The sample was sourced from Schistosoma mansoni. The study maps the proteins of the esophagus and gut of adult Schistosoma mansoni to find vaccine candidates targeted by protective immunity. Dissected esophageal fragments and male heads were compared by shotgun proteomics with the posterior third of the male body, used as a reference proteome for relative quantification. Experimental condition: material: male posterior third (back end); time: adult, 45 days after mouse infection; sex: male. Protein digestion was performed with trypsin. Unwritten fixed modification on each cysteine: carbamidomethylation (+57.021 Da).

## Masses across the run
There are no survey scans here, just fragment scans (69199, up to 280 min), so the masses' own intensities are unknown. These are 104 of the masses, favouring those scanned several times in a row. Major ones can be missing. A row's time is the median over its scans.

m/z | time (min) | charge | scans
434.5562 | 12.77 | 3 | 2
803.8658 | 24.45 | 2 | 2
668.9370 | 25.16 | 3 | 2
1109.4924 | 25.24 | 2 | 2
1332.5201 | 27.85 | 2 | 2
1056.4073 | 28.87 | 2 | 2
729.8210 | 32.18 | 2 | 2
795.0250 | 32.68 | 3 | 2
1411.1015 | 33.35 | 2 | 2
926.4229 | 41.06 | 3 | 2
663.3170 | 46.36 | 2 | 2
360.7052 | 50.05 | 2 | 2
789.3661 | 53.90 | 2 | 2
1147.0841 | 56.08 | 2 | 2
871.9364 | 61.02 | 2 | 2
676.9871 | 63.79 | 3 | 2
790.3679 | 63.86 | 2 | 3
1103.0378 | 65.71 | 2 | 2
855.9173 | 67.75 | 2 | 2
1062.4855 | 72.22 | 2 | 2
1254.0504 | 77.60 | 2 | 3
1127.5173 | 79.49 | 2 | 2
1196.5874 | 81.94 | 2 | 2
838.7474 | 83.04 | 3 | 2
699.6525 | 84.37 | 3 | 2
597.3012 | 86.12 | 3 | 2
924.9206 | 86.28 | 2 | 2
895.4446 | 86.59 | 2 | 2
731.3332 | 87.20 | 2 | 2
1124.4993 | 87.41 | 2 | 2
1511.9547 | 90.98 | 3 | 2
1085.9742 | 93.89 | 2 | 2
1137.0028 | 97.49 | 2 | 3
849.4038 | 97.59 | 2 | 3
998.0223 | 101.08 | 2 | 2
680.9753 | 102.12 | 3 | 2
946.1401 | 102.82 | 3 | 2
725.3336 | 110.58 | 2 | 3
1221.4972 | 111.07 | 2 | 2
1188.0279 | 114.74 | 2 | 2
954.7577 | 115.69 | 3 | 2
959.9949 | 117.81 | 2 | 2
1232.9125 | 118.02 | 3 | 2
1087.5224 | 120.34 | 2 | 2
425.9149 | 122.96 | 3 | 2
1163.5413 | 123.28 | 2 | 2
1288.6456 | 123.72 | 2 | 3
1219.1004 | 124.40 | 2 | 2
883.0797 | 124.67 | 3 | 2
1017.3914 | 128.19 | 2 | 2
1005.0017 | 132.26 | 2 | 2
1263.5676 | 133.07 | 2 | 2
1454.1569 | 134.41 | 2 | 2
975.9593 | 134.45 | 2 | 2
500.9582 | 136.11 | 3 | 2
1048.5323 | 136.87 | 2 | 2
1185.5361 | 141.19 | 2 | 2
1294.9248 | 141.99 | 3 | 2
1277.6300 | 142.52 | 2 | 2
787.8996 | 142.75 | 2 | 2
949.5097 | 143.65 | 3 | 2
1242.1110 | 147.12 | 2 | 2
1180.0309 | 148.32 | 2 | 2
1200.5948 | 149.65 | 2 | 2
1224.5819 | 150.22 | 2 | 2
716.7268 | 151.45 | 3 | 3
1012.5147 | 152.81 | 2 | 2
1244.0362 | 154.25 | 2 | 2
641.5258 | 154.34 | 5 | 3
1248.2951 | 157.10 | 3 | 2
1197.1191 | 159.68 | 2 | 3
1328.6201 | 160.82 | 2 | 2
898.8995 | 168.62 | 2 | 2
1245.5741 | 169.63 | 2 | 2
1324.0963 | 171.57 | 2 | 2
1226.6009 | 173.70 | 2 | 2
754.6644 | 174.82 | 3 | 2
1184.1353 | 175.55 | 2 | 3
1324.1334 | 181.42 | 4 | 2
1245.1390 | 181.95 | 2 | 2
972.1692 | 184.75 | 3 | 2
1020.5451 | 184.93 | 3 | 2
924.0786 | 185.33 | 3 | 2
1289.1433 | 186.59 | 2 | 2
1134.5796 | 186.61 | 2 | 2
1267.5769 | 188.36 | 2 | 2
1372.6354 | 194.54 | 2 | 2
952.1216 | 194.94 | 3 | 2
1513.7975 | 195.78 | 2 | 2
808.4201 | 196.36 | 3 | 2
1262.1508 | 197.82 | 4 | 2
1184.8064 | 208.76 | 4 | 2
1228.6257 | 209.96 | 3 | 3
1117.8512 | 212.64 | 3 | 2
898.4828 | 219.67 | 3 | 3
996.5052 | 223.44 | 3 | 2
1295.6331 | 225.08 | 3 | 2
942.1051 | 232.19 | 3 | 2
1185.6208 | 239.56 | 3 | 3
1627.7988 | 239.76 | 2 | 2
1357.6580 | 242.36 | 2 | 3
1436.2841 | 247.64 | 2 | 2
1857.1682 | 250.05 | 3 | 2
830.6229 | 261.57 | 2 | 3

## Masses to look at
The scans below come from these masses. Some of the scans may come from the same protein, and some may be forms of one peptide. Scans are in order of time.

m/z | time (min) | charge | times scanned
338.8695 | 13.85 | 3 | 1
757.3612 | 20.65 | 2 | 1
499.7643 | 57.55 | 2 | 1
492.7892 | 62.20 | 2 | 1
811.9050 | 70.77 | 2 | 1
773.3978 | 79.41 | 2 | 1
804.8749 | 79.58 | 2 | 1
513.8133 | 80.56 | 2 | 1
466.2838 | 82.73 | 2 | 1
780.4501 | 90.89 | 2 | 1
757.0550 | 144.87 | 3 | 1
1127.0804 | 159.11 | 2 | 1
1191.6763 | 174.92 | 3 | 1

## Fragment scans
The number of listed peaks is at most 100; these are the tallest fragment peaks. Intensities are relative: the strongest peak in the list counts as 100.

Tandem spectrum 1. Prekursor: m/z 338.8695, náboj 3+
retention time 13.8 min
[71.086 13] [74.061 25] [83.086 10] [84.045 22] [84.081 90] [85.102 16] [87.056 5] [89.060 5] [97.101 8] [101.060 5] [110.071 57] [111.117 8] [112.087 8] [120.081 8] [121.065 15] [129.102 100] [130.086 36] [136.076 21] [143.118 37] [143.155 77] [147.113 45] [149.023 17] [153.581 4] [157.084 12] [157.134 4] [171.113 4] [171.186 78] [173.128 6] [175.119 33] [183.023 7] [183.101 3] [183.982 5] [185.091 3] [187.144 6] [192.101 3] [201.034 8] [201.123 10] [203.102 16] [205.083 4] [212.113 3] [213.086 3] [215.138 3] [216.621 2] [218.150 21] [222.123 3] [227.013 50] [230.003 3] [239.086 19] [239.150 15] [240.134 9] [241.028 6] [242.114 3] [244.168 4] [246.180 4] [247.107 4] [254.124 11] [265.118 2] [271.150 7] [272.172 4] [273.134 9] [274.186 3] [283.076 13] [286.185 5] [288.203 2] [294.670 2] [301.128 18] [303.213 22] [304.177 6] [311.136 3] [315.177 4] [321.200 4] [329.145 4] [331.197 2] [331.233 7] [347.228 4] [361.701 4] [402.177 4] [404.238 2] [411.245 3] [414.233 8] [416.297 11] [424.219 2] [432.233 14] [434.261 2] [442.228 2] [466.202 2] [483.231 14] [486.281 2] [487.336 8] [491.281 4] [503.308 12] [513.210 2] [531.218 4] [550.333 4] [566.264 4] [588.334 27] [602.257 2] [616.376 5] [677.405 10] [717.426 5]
Peak labels: 147.113: y1 +K | 74.061: y1++ | 347.228: y3 +SL | 434.261: y4 +S | 491.281: y5 +G | 588.334: y6 +P | 294.670: y6++ | 171.113: b2 +AV | 129.102: y1-H2O | 130.086: y1-NH3 | 414.233: y8-NH3++ | 143.118: a2 | 84.045: imm Q-NH3 | 84.081: imm K-NH3
Assignment: AVQKPGSSLK
Probability correct: 99%
Other possibilities: none
Protein: RRM domain-containing protein (A0A5K4EZF5)
Probably co-isolated: HYTEAIKR, charge 3, m/z 339.85; its peaks: 175.119: y1 | 301.128: b2 | 303.213: y2 | 402.177: b3 | 416.297: y3 | 487.336: y4 | 531.218: b4 | 602.257: b5 | 616.376: y5 | 717.426: y6

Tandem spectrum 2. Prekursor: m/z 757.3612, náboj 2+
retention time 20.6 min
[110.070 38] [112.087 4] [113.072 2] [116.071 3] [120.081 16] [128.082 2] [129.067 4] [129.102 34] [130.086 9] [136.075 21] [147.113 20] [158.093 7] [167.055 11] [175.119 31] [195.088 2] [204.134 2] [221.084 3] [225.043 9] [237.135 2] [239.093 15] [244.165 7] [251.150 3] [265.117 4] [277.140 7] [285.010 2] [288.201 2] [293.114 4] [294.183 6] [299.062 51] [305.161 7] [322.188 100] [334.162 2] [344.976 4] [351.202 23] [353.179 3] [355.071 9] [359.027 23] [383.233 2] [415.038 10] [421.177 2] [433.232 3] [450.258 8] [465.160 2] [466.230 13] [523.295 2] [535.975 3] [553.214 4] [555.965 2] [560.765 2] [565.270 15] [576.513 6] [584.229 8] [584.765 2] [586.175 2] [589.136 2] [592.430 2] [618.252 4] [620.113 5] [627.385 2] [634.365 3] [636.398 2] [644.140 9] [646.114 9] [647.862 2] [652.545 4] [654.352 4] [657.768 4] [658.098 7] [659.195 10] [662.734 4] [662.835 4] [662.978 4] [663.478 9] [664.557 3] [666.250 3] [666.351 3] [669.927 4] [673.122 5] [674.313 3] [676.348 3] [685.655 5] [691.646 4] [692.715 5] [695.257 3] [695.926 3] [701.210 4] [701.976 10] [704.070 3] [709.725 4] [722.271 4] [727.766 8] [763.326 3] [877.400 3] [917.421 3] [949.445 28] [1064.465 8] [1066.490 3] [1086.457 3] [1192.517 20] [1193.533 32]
Peak labels: 175.119: y1 +R | 322.188: y2 +F | 565.270: y5 +GAD | 1064.465: y10 | 450.258: b4 | 676.348: b6 +PE | 949.445: b9 +GTD | 1192.517: b12 +GAD | 158.093: y1-NH3 | 305.161: y2-NH3 | 763.326: y7-H2O | 433.232: b4-NH3 | 466.230: b9-H2O++ | 129.102: a2 | 110.070: imm H | 112.087: imm R-NH3 | 120.081: imm F
Assignment: VGHRPEGTDGADFR
Probability correct: 90%
Other possibilities: none
Protein: Protein jagunal 1 (G4VQM4)

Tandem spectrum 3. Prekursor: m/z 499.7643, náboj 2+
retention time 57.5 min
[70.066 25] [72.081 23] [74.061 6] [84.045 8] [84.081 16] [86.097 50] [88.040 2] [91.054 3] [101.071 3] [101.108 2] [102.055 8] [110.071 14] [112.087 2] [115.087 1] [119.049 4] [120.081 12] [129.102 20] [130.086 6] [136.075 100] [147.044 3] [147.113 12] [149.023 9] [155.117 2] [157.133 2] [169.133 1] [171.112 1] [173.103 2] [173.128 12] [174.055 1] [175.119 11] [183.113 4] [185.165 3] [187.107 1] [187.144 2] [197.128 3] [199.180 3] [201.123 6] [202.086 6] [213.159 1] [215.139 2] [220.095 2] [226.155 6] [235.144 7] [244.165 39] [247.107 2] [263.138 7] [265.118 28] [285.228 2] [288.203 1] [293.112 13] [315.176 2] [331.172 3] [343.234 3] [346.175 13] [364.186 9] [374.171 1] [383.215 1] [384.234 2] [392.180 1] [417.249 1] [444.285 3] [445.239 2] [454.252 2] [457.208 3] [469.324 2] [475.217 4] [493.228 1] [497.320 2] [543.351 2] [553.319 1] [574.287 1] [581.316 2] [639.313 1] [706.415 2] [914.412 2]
Peak labels: 147.113: y1 +K | 244.165: y2 +P | 343.234: y3 +V | 444.285: y4 +T | 543.351: y5 +V | 706.415: y6 +Y | 293.112: b2 +YE | 129.102: y1-H2O | 130.086: y1-NH3 | 226.155: y2-H2O | 265.118: a2 | 169.133: int VP-CO | 173.128: int VT-CO | 183.113: int VT-H2O | 197.128: int VP | 201.123: int VT | 235.144: int YV-CO | 263.138: int YV | 346.175: int YVT-H2O | 364.186: int YVT | 374.171: int EYV-H2O | 392.180: int EYV | 493.228: int EYVT | 70.066: imm P | 72.081: imm V | 74.061: imm T | 84.045: imm E-H2O | 84.081: imm K-NH3 | 101.108: imm K | 102.055: imm E | 136.075: imm Y
Assignment: YEYVTVPK
Probability correct: 99%
Other possibilities: none
Protein: DUF4139 domain-containing protein (A0A5K4ENJ7)
Probably co-isolated: RLNLLESDVAAHR, charge 3, m/z 498.61; its peaks: 175.119: y1 | 383.215: y3 | 384.234: b3 | 454.252: y4 | 497.320: b4 | 553.319: y5

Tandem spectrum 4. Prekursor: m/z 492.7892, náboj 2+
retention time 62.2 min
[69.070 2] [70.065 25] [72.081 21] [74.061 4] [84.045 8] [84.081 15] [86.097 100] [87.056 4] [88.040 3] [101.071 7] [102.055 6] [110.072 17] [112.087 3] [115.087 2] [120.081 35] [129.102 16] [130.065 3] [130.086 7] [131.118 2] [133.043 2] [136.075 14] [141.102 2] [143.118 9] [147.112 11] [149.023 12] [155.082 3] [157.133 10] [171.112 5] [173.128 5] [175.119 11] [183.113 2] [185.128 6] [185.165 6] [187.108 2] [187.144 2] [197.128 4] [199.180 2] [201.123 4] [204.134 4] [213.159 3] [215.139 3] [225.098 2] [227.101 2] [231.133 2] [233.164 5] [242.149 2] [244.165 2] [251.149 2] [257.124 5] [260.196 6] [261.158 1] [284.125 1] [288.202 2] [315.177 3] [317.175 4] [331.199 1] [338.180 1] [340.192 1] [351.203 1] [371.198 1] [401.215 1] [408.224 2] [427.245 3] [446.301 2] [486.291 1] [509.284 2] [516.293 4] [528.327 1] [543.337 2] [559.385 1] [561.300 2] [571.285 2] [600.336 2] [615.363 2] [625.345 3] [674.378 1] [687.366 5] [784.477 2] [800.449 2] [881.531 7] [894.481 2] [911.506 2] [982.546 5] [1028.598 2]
Peak labels: 147.112: y1 +K | 260.196: y2 +L | 486.291: y4 +PE | 600.336: y6 +GG | 687.366: y7 +S | 800.449: y8 +L | 185.128: b2 +LA | 129.102: y1-H2O | 130.086: y1-NH3 | 427.245: y9-H2O++ | 157.133: a2 | 284.125: int GPE | 70.065: imm P | 84.045: imm E-H2O | 84.081: imm K-NH3 | 86.097: imm L/I | 102.055: imm E
Assignment: LALSGGPELK
Probability correct: 99%
Other possibilities: none
Protein: RRM domain-containing protein (A0A5K4EZF5)

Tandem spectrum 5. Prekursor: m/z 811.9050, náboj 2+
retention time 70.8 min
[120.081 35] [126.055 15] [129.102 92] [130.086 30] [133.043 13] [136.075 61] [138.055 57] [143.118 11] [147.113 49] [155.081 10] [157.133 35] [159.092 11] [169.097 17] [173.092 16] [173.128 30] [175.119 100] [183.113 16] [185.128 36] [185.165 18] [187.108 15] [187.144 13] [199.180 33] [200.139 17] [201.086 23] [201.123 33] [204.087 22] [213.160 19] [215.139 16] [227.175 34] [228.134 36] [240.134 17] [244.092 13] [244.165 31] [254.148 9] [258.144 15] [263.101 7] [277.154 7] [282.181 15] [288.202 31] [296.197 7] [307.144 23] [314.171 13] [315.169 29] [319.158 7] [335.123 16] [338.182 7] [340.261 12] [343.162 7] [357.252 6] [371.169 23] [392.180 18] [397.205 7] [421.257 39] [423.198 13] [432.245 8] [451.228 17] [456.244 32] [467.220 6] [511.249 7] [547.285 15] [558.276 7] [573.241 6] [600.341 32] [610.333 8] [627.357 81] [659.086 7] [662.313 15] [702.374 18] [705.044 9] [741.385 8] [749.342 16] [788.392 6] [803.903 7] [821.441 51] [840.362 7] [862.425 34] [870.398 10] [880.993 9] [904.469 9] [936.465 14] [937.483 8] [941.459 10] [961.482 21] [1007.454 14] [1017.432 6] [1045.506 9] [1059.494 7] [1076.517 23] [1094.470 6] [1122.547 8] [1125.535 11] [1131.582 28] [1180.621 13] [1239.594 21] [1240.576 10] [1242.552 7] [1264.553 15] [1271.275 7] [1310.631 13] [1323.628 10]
Peak labels: 175.119: y1 +R | 288.202: y2 +L | 627.357: y5 +PNQ | 821.441: y7 +GH | 936.465: y8 +D | 1122.547: y9 +W | 1323.628: y11 +SN | 662.313: y11++ | 187.108: b2 +VS | 610.333: y5-NH3 | 169.097: b2-H2O | 282.181: b3-H2O | 159.092: imm W
Assignment: VSISNWDGHPNQLR
Probability correct: 99%
Other possibilities: none
Protein: RRM domain-containing protein (A0A5K4EZF5)

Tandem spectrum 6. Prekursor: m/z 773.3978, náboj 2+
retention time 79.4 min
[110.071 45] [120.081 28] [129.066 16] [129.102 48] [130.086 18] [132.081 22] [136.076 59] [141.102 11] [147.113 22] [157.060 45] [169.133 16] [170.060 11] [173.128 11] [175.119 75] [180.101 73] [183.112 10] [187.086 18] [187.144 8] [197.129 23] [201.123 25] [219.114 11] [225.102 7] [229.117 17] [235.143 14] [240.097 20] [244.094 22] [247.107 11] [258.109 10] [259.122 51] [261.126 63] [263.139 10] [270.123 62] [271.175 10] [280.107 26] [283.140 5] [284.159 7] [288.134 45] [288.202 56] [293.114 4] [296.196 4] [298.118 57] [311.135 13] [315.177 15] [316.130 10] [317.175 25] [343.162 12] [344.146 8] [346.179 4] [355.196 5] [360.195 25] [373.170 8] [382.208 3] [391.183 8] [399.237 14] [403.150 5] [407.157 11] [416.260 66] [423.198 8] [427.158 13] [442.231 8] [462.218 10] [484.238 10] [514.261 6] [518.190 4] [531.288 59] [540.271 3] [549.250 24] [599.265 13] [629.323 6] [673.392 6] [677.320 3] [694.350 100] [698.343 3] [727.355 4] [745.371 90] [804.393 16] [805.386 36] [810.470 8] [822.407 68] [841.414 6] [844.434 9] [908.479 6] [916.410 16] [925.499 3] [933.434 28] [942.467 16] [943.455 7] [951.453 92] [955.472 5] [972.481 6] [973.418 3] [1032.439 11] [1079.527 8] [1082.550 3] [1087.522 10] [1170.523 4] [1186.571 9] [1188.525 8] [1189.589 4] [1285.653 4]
Peak labels: 147.113: y1 +K | 391.183: y3 +ED | 462.218: y4 +A | 549.250: y5 +S | 745.371: y7 +PV | 844.434: y8 +V | 972.481: y9 +Q | 1087.522: y10 +D | 1186.571: y11 +V | 1285.653: y12 +V | 261.126: b2 +LM[Oxidation] | 360.195: b3 +V | 129.102: y1-H2O | 130.086: y1-NH3 | 373.170: y3-H2O | 727.355: y7-H2O | 955.472: y9-NH3 | 197.129: b2-CH4SO | 296.196: b3-CH4SO
Assignment: LM[Oxidation]VVDQVPVSAEDK
Probability correct: 99%
Other possibilities: none
Protein: DUF4139 domain-containing protein (A0A5K4ENJ7)

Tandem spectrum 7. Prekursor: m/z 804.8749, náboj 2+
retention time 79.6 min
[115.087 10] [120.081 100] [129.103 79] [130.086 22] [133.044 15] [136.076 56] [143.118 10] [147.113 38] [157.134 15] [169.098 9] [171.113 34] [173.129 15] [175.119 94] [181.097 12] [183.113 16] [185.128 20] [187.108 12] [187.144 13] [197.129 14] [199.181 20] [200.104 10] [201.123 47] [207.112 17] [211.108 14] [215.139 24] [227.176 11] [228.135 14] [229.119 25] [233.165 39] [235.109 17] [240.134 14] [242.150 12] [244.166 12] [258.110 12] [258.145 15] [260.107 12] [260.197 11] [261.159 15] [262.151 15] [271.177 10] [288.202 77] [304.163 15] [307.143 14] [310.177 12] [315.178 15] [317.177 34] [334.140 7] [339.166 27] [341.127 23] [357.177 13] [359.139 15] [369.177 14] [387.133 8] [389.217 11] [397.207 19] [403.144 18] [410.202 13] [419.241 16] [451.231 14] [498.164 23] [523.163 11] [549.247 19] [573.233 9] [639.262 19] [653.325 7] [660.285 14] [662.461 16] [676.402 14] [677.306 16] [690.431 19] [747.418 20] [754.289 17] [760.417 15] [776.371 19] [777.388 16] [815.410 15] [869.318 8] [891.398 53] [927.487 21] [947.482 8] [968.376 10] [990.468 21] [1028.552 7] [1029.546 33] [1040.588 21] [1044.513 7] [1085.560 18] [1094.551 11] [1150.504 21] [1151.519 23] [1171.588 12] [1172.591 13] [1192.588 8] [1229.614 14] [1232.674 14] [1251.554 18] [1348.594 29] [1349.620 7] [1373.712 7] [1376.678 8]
Peak labels: 147.113: y1 +K | 389.217: y3 +NQ | 549.247: y4 +C | 677.306: y5 +Q | 776.371: y6 +V | 891.398: y7 +D | 990.468: y8 +V | 1150.504: y9 +C | 1251.554: y10 +T | 1348.594: y11 +P | 261.159: b2 +LF | 129.103: y1-H2O | 130.086: y1-NH3 | 258.145: y2-NH3 | 660.285: y5-NH3 | 233.165: a2 | 341.127: int PTC-H2O | 359.139: int PTC | 573.233: int PTCVD | 120.081: imm F | 133.044: imm C(cam)
Assignment: LFPTCVDVQCNQK
Probability correct: 99%
Other possibilities: none
Protein: RRM domain-containing protein (A0A5K4EZF5)

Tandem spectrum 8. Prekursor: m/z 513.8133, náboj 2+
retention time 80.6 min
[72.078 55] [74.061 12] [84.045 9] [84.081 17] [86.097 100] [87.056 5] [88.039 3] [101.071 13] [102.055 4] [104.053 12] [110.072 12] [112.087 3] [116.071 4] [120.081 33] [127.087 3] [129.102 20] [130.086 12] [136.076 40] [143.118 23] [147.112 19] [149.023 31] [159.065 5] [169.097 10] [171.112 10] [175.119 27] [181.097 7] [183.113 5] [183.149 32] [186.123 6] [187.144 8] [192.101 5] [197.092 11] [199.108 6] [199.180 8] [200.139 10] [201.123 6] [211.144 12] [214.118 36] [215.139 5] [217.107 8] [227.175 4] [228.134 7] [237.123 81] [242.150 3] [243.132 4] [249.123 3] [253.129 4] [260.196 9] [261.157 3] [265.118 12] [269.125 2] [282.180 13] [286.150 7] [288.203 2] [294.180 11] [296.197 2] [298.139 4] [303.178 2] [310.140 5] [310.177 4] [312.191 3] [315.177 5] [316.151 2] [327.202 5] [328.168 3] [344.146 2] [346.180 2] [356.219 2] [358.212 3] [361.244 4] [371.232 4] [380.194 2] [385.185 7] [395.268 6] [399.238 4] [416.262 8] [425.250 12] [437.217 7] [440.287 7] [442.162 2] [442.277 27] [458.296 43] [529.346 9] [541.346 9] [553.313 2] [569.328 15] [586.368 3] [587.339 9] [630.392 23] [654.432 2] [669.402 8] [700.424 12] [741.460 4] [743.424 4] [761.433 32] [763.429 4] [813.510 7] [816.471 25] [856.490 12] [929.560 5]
Peak labels: 147.112: y1 +K | 260.196: y2 +I | 361.244: y3 +T | 458.296: y4 +P | 587.339: y5 +E | 700.424: y6 +L | 813.510: y7 +L | 214.118: b2 +VN | 327.202: b3 +L | 440.287: b4 +L | 569.328: b5 +E | 129.102: y1-H2O | 130.086: y1-NH3 | 197.092: b2-NH3 | 310.177: b3-NH3 | 186.123: a2 | 294.180: int PTI-H2O | 312.191: int PTI | 356.219: int LLE | 74.061: imm T | 84.045: imm E-H2O | 84.081: imm K-NH3 | 86.097: imm L/I | 87.056: imm N | 102.055: imm E
Assignment: VNLLEPTIK
Probability correct: 99%
Other possibilities: none
Protein: DUF4139 domain-containing protein (A0A5K4ENJ7)
Probably co-isolated: TYMTLLQR, charge 2, m/z 513.28; its peaks: 175.119: y1 | 265.118: b2 | 303.178: y2 | 416.262: y3 | 529.346: y4 | 630.392: y5 | 761.433: y6

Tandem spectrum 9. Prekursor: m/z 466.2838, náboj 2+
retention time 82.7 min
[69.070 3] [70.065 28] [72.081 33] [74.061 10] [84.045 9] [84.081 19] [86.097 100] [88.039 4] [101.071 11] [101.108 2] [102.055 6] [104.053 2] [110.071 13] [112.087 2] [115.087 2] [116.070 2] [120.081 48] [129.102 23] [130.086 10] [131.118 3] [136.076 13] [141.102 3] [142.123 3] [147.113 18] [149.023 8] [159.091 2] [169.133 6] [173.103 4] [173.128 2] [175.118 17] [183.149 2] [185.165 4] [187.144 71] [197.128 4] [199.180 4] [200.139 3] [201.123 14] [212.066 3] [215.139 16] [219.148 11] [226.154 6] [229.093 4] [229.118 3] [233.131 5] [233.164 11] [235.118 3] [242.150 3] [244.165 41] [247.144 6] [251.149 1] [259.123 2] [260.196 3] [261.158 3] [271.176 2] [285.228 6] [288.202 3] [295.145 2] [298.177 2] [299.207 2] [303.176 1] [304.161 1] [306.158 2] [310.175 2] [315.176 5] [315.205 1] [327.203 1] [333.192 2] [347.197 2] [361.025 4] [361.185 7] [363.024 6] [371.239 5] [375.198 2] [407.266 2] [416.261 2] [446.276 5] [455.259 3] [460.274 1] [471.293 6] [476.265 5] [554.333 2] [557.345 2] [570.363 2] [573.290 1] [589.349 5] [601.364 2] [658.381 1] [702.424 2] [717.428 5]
Peak labels: 147.113: y1 +K | 244.165: y2 +P | 471.293: y5 +GGI | 570.363: y6 +V | 717.428: y7 +F | 215.139: b2 +TL | 129.102: y1-H2O | 130.086: y1-NH3 | 226.154: y2-H2O | 197.128: b2-H2O | 74.061: a1 | 187.144: a2 | 219.148: int FV-CO | 233.164: int LF-CO | 247.144: int FV | 261.158: int LF | 327.203: int VGGI | 361.185: int FVGG | 70.065: imm P | 72.081: imm V | 84.081: imm K-NH3 | 86.097: imm L/I | 101.108: imm K | 120.081: imm F
Assignment: TLFVGGIPK
Probability correct: 99%
Other possibilities: none
Protein: RRM domain-containing protein (A0A5K4EZF5)

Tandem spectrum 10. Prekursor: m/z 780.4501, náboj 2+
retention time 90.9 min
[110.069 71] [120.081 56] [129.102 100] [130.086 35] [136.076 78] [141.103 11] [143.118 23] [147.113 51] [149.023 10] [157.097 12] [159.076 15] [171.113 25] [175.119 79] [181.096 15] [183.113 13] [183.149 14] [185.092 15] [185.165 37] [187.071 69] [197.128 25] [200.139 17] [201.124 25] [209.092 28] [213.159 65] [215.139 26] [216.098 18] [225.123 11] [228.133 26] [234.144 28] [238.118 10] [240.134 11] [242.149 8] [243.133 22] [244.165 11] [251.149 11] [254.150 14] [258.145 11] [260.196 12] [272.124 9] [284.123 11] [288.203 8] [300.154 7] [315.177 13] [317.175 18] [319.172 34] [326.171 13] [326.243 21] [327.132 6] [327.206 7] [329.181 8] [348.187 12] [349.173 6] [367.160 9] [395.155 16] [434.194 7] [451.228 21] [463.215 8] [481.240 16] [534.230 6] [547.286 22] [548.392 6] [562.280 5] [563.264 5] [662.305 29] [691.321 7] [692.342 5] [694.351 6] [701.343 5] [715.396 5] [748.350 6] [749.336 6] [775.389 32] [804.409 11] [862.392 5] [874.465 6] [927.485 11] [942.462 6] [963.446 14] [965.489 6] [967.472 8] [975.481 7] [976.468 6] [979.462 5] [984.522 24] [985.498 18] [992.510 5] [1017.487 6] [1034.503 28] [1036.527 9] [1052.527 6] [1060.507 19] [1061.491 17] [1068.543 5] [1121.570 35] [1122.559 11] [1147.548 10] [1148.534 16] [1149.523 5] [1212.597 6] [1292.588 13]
Peak labels: 147.113: y1 +K | 260.196: y2 +L | 927.485: y8 | 1121.570: y10 +HG | 213.159: b2 +VL | 326.243: b3 +I | 129.102: y1-H2O | 130.086: y1-NH3 | 185.165: a2 | 327.132: int PDN | 110.069: imm H
Assignment: VLILHGPDNLNNLK
Probability correct: 99%
Other possibilities: none
Protein: RRM domain-containing protein (A0A5K4EZF5)

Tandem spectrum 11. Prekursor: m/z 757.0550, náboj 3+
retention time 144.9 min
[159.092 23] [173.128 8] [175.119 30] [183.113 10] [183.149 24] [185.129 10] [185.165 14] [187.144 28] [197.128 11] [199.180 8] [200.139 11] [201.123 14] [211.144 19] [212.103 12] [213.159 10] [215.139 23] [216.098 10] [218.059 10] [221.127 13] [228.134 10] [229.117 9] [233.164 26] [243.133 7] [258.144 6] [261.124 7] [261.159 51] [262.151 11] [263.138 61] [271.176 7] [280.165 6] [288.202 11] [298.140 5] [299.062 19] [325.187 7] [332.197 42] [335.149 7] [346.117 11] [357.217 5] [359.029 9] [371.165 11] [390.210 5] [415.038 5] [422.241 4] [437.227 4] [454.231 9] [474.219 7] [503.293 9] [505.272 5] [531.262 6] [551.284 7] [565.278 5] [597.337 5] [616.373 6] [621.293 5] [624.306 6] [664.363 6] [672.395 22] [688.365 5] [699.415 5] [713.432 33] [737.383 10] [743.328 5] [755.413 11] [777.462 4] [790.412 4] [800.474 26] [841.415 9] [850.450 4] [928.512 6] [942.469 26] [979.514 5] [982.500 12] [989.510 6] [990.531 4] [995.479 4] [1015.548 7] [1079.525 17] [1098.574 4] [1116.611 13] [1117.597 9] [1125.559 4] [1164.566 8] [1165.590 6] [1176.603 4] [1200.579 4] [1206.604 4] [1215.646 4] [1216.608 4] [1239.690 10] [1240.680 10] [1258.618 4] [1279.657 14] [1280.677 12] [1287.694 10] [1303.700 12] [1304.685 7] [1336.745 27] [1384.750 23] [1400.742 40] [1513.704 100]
Peak labels: 175.119: y1 +R | 390.210: y3 +TN | 503.293: y4 +L | 616.373: y5 +L | 713.432: y6 +P | 357.217: y6++ | 800.474: y7 +S | 928.512: y8 +Q | 1015.548: y9 +S | 1116.611: y10 +T | 1215.646: y11 +V | 215.139: b2 +TL | 1098.574: y10-H2O | 197.128: b2-H2O | 187.144: a2
Assignment: TLGSSM[Oxidation]LFNSVTSQSPLLTNR
Probability correct: 99%
Other possibilities: none
Protein: DUF4139 domain-containing protein (A0A5K4ENJ7)

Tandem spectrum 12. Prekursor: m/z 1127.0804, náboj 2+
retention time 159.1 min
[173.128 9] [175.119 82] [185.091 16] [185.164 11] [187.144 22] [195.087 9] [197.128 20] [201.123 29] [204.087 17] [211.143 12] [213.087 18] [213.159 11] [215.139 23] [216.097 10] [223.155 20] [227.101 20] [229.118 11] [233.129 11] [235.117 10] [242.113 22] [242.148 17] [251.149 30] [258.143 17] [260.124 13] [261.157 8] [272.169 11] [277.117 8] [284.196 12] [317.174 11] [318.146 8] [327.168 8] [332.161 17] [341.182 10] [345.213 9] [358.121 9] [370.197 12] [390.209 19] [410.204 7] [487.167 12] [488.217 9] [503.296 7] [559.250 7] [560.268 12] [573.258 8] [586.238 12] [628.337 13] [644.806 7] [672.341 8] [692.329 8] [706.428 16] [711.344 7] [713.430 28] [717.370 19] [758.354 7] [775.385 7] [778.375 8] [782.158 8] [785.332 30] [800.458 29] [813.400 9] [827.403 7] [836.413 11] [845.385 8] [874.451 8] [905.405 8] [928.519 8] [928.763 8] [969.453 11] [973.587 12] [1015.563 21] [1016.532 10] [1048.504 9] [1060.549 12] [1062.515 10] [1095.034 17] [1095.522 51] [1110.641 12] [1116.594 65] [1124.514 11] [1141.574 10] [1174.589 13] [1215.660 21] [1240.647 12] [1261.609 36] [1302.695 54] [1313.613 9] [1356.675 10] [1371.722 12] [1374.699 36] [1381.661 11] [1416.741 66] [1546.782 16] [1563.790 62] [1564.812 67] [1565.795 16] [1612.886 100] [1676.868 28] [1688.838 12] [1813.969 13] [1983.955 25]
Compared with scan 11, the neutral mass is about 16.00 Da lighter. The peaks in common include that scan's y3, y4, y6, y7, y8, y9, y10 and y11.
Peak labels: 175.119: y1 +R | 390.209: y3 +TN | 503.296: y4 +L | 713.430: y6 +PL | 800.458: y7 +S | 928.519: y8 +Q | 1015.563: y9 +S | 1116.594: y10 +T | 1215.660: y11 +V | 1302.695: y12 +S | 1416.741: y13 +N | 1563.790: y14 +F | 1676.868: y15 +L | 215.139: b2 +TL | 1546.782: y14-NH3 | 197.128: b2-H2O | 341.182: b4-H2O | 559.250: b6-H2O | 672.341: b7-H2O | 187.144: a2 | 258.143: int LGS | 332.161: int SML
Assignment: TLGSSMLFNSVTSQSPLLTNR
Probability correct: 99%
Other possibilities: none
Protein: DUF4139 domain-containing protein (A0A5K4ENJ7)

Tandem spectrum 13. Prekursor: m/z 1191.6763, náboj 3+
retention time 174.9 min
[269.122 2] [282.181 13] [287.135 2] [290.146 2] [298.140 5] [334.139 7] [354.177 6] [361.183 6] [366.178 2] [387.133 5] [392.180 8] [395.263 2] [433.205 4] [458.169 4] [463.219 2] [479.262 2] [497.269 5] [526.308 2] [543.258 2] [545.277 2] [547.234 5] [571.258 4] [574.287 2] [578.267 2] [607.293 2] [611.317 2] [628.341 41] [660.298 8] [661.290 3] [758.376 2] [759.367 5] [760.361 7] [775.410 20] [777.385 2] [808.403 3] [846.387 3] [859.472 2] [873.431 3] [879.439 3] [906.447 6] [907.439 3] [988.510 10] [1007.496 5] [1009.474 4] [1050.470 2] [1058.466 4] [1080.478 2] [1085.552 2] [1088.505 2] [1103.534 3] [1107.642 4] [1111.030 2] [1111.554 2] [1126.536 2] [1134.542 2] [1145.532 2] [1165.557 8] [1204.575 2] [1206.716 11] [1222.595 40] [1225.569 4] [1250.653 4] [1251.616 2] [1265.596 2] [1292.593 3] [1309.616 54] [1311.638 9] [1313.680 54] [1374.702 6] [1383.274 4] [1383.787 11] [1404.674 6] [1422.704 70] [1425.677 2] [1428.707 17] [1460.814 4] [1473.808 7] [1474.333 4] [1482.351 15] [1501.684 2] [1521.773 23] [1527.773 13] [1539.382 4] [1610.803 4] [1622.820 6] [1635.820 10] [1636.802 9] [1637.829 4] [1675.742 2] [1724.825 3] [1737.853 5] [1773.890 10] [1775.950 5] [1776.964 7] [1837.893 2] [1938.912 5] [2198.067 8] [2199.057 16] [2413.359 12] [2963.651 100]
Peak labels: 1107.642: y21++ | 1206.716: y23++ +PT | 1383.274: y26++ +PQQ | 2963.651: y28 +PT | 1482.351: y28++ | 497.269: b5 | 1473.808: y28-NH3++ | 366.178: b4-H2O | 479.262: b5-H2O | 1383.787: y26++ iso1
Assignment: SQPALLPTPQQPTPSVGTVATIQLEVPRPPAIIR
Probability correct: 55%
Other possibilities: none
Protein: DUF4139 domain-containing protein (A0A5K4ENJ7), if the peptide is right

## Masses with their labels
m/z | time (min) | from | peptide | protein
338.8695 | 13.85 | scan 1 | AVQKPGSSLK | RRM domain-containing protein (A0A5K4EZF5)
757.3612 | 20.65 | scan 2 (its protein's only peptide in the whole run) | VGHRPEGTDGADFR | Protein jagunal 1 (G4VQM4) (rests on one peptide)
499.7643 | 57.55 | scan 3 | YEYVTVPK | DUF4139 domain-containing protein (A0A5K4ENJ7)
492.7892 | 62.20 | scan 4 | LALSGGPELK | RRM domain-containing protein (A0A5K4EZF5)
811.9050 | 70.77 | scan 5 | VSISNWDGHPNQLR | RRM domain-containing protein (A0A5K4EZF5)
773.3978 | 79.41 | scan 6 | LM[Oxidation]VVDQVPVSAEDK | DUF4139 domain-containing protein (A0A5K4ENJ7)
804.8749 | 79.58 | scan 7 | LFPTCVDVQCNQK | RRM domain-containing protein (A0A5K4EZF5)
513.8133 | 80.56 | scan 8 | VNLLEPTIK | DUF4139 domain-containing protein (A0A5K4ENJ7)
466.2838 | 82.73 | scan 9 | TLFVGGIPK | RRM domain-containing protein (A0A5K4EZF5)
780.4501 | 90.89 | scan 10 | VLILHGPDNLNNLK | RRM domain-containing protein (A0A5K4EZF5)
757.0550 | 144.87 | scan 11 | TLGSSM[Oxidation]LFNSVTSQSPLLTNR | DUF4139 domain-containing protein (A0A5K4ENJ7)
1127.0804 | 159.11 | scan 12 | TLGSSMLFNSVTSQSPLLTNR | DUF4139 domain-containing protein (A0A5K4ENJ7)
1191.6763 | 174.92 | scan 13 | SQPALLPTPQQPTPSVGTVATIQLEVPRPPAIIR (uncertain) | DUF4139 domain-containing protein (A0A5K4ENJ7), if the peptide is right

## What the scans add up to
- Scans 1, 4, 5, 7, 9 and 10: 6 peptides of RRM domain-containing protein (A0A5K4EZF5). These scans cover residues 172-181, 211-224, 290-298, 377-390, 392-404 and 435-444 of its 693 residues.
- Scans 3, 6, 8, 11 and 12: 4 peptides of DUF4139 domain-containing protein (A0A5K4ENJ7). These scans cover residues 886-906, 965-972, 1070-1083 and 1086-1094 of its 1148 residues. Scan 13 may belong here too.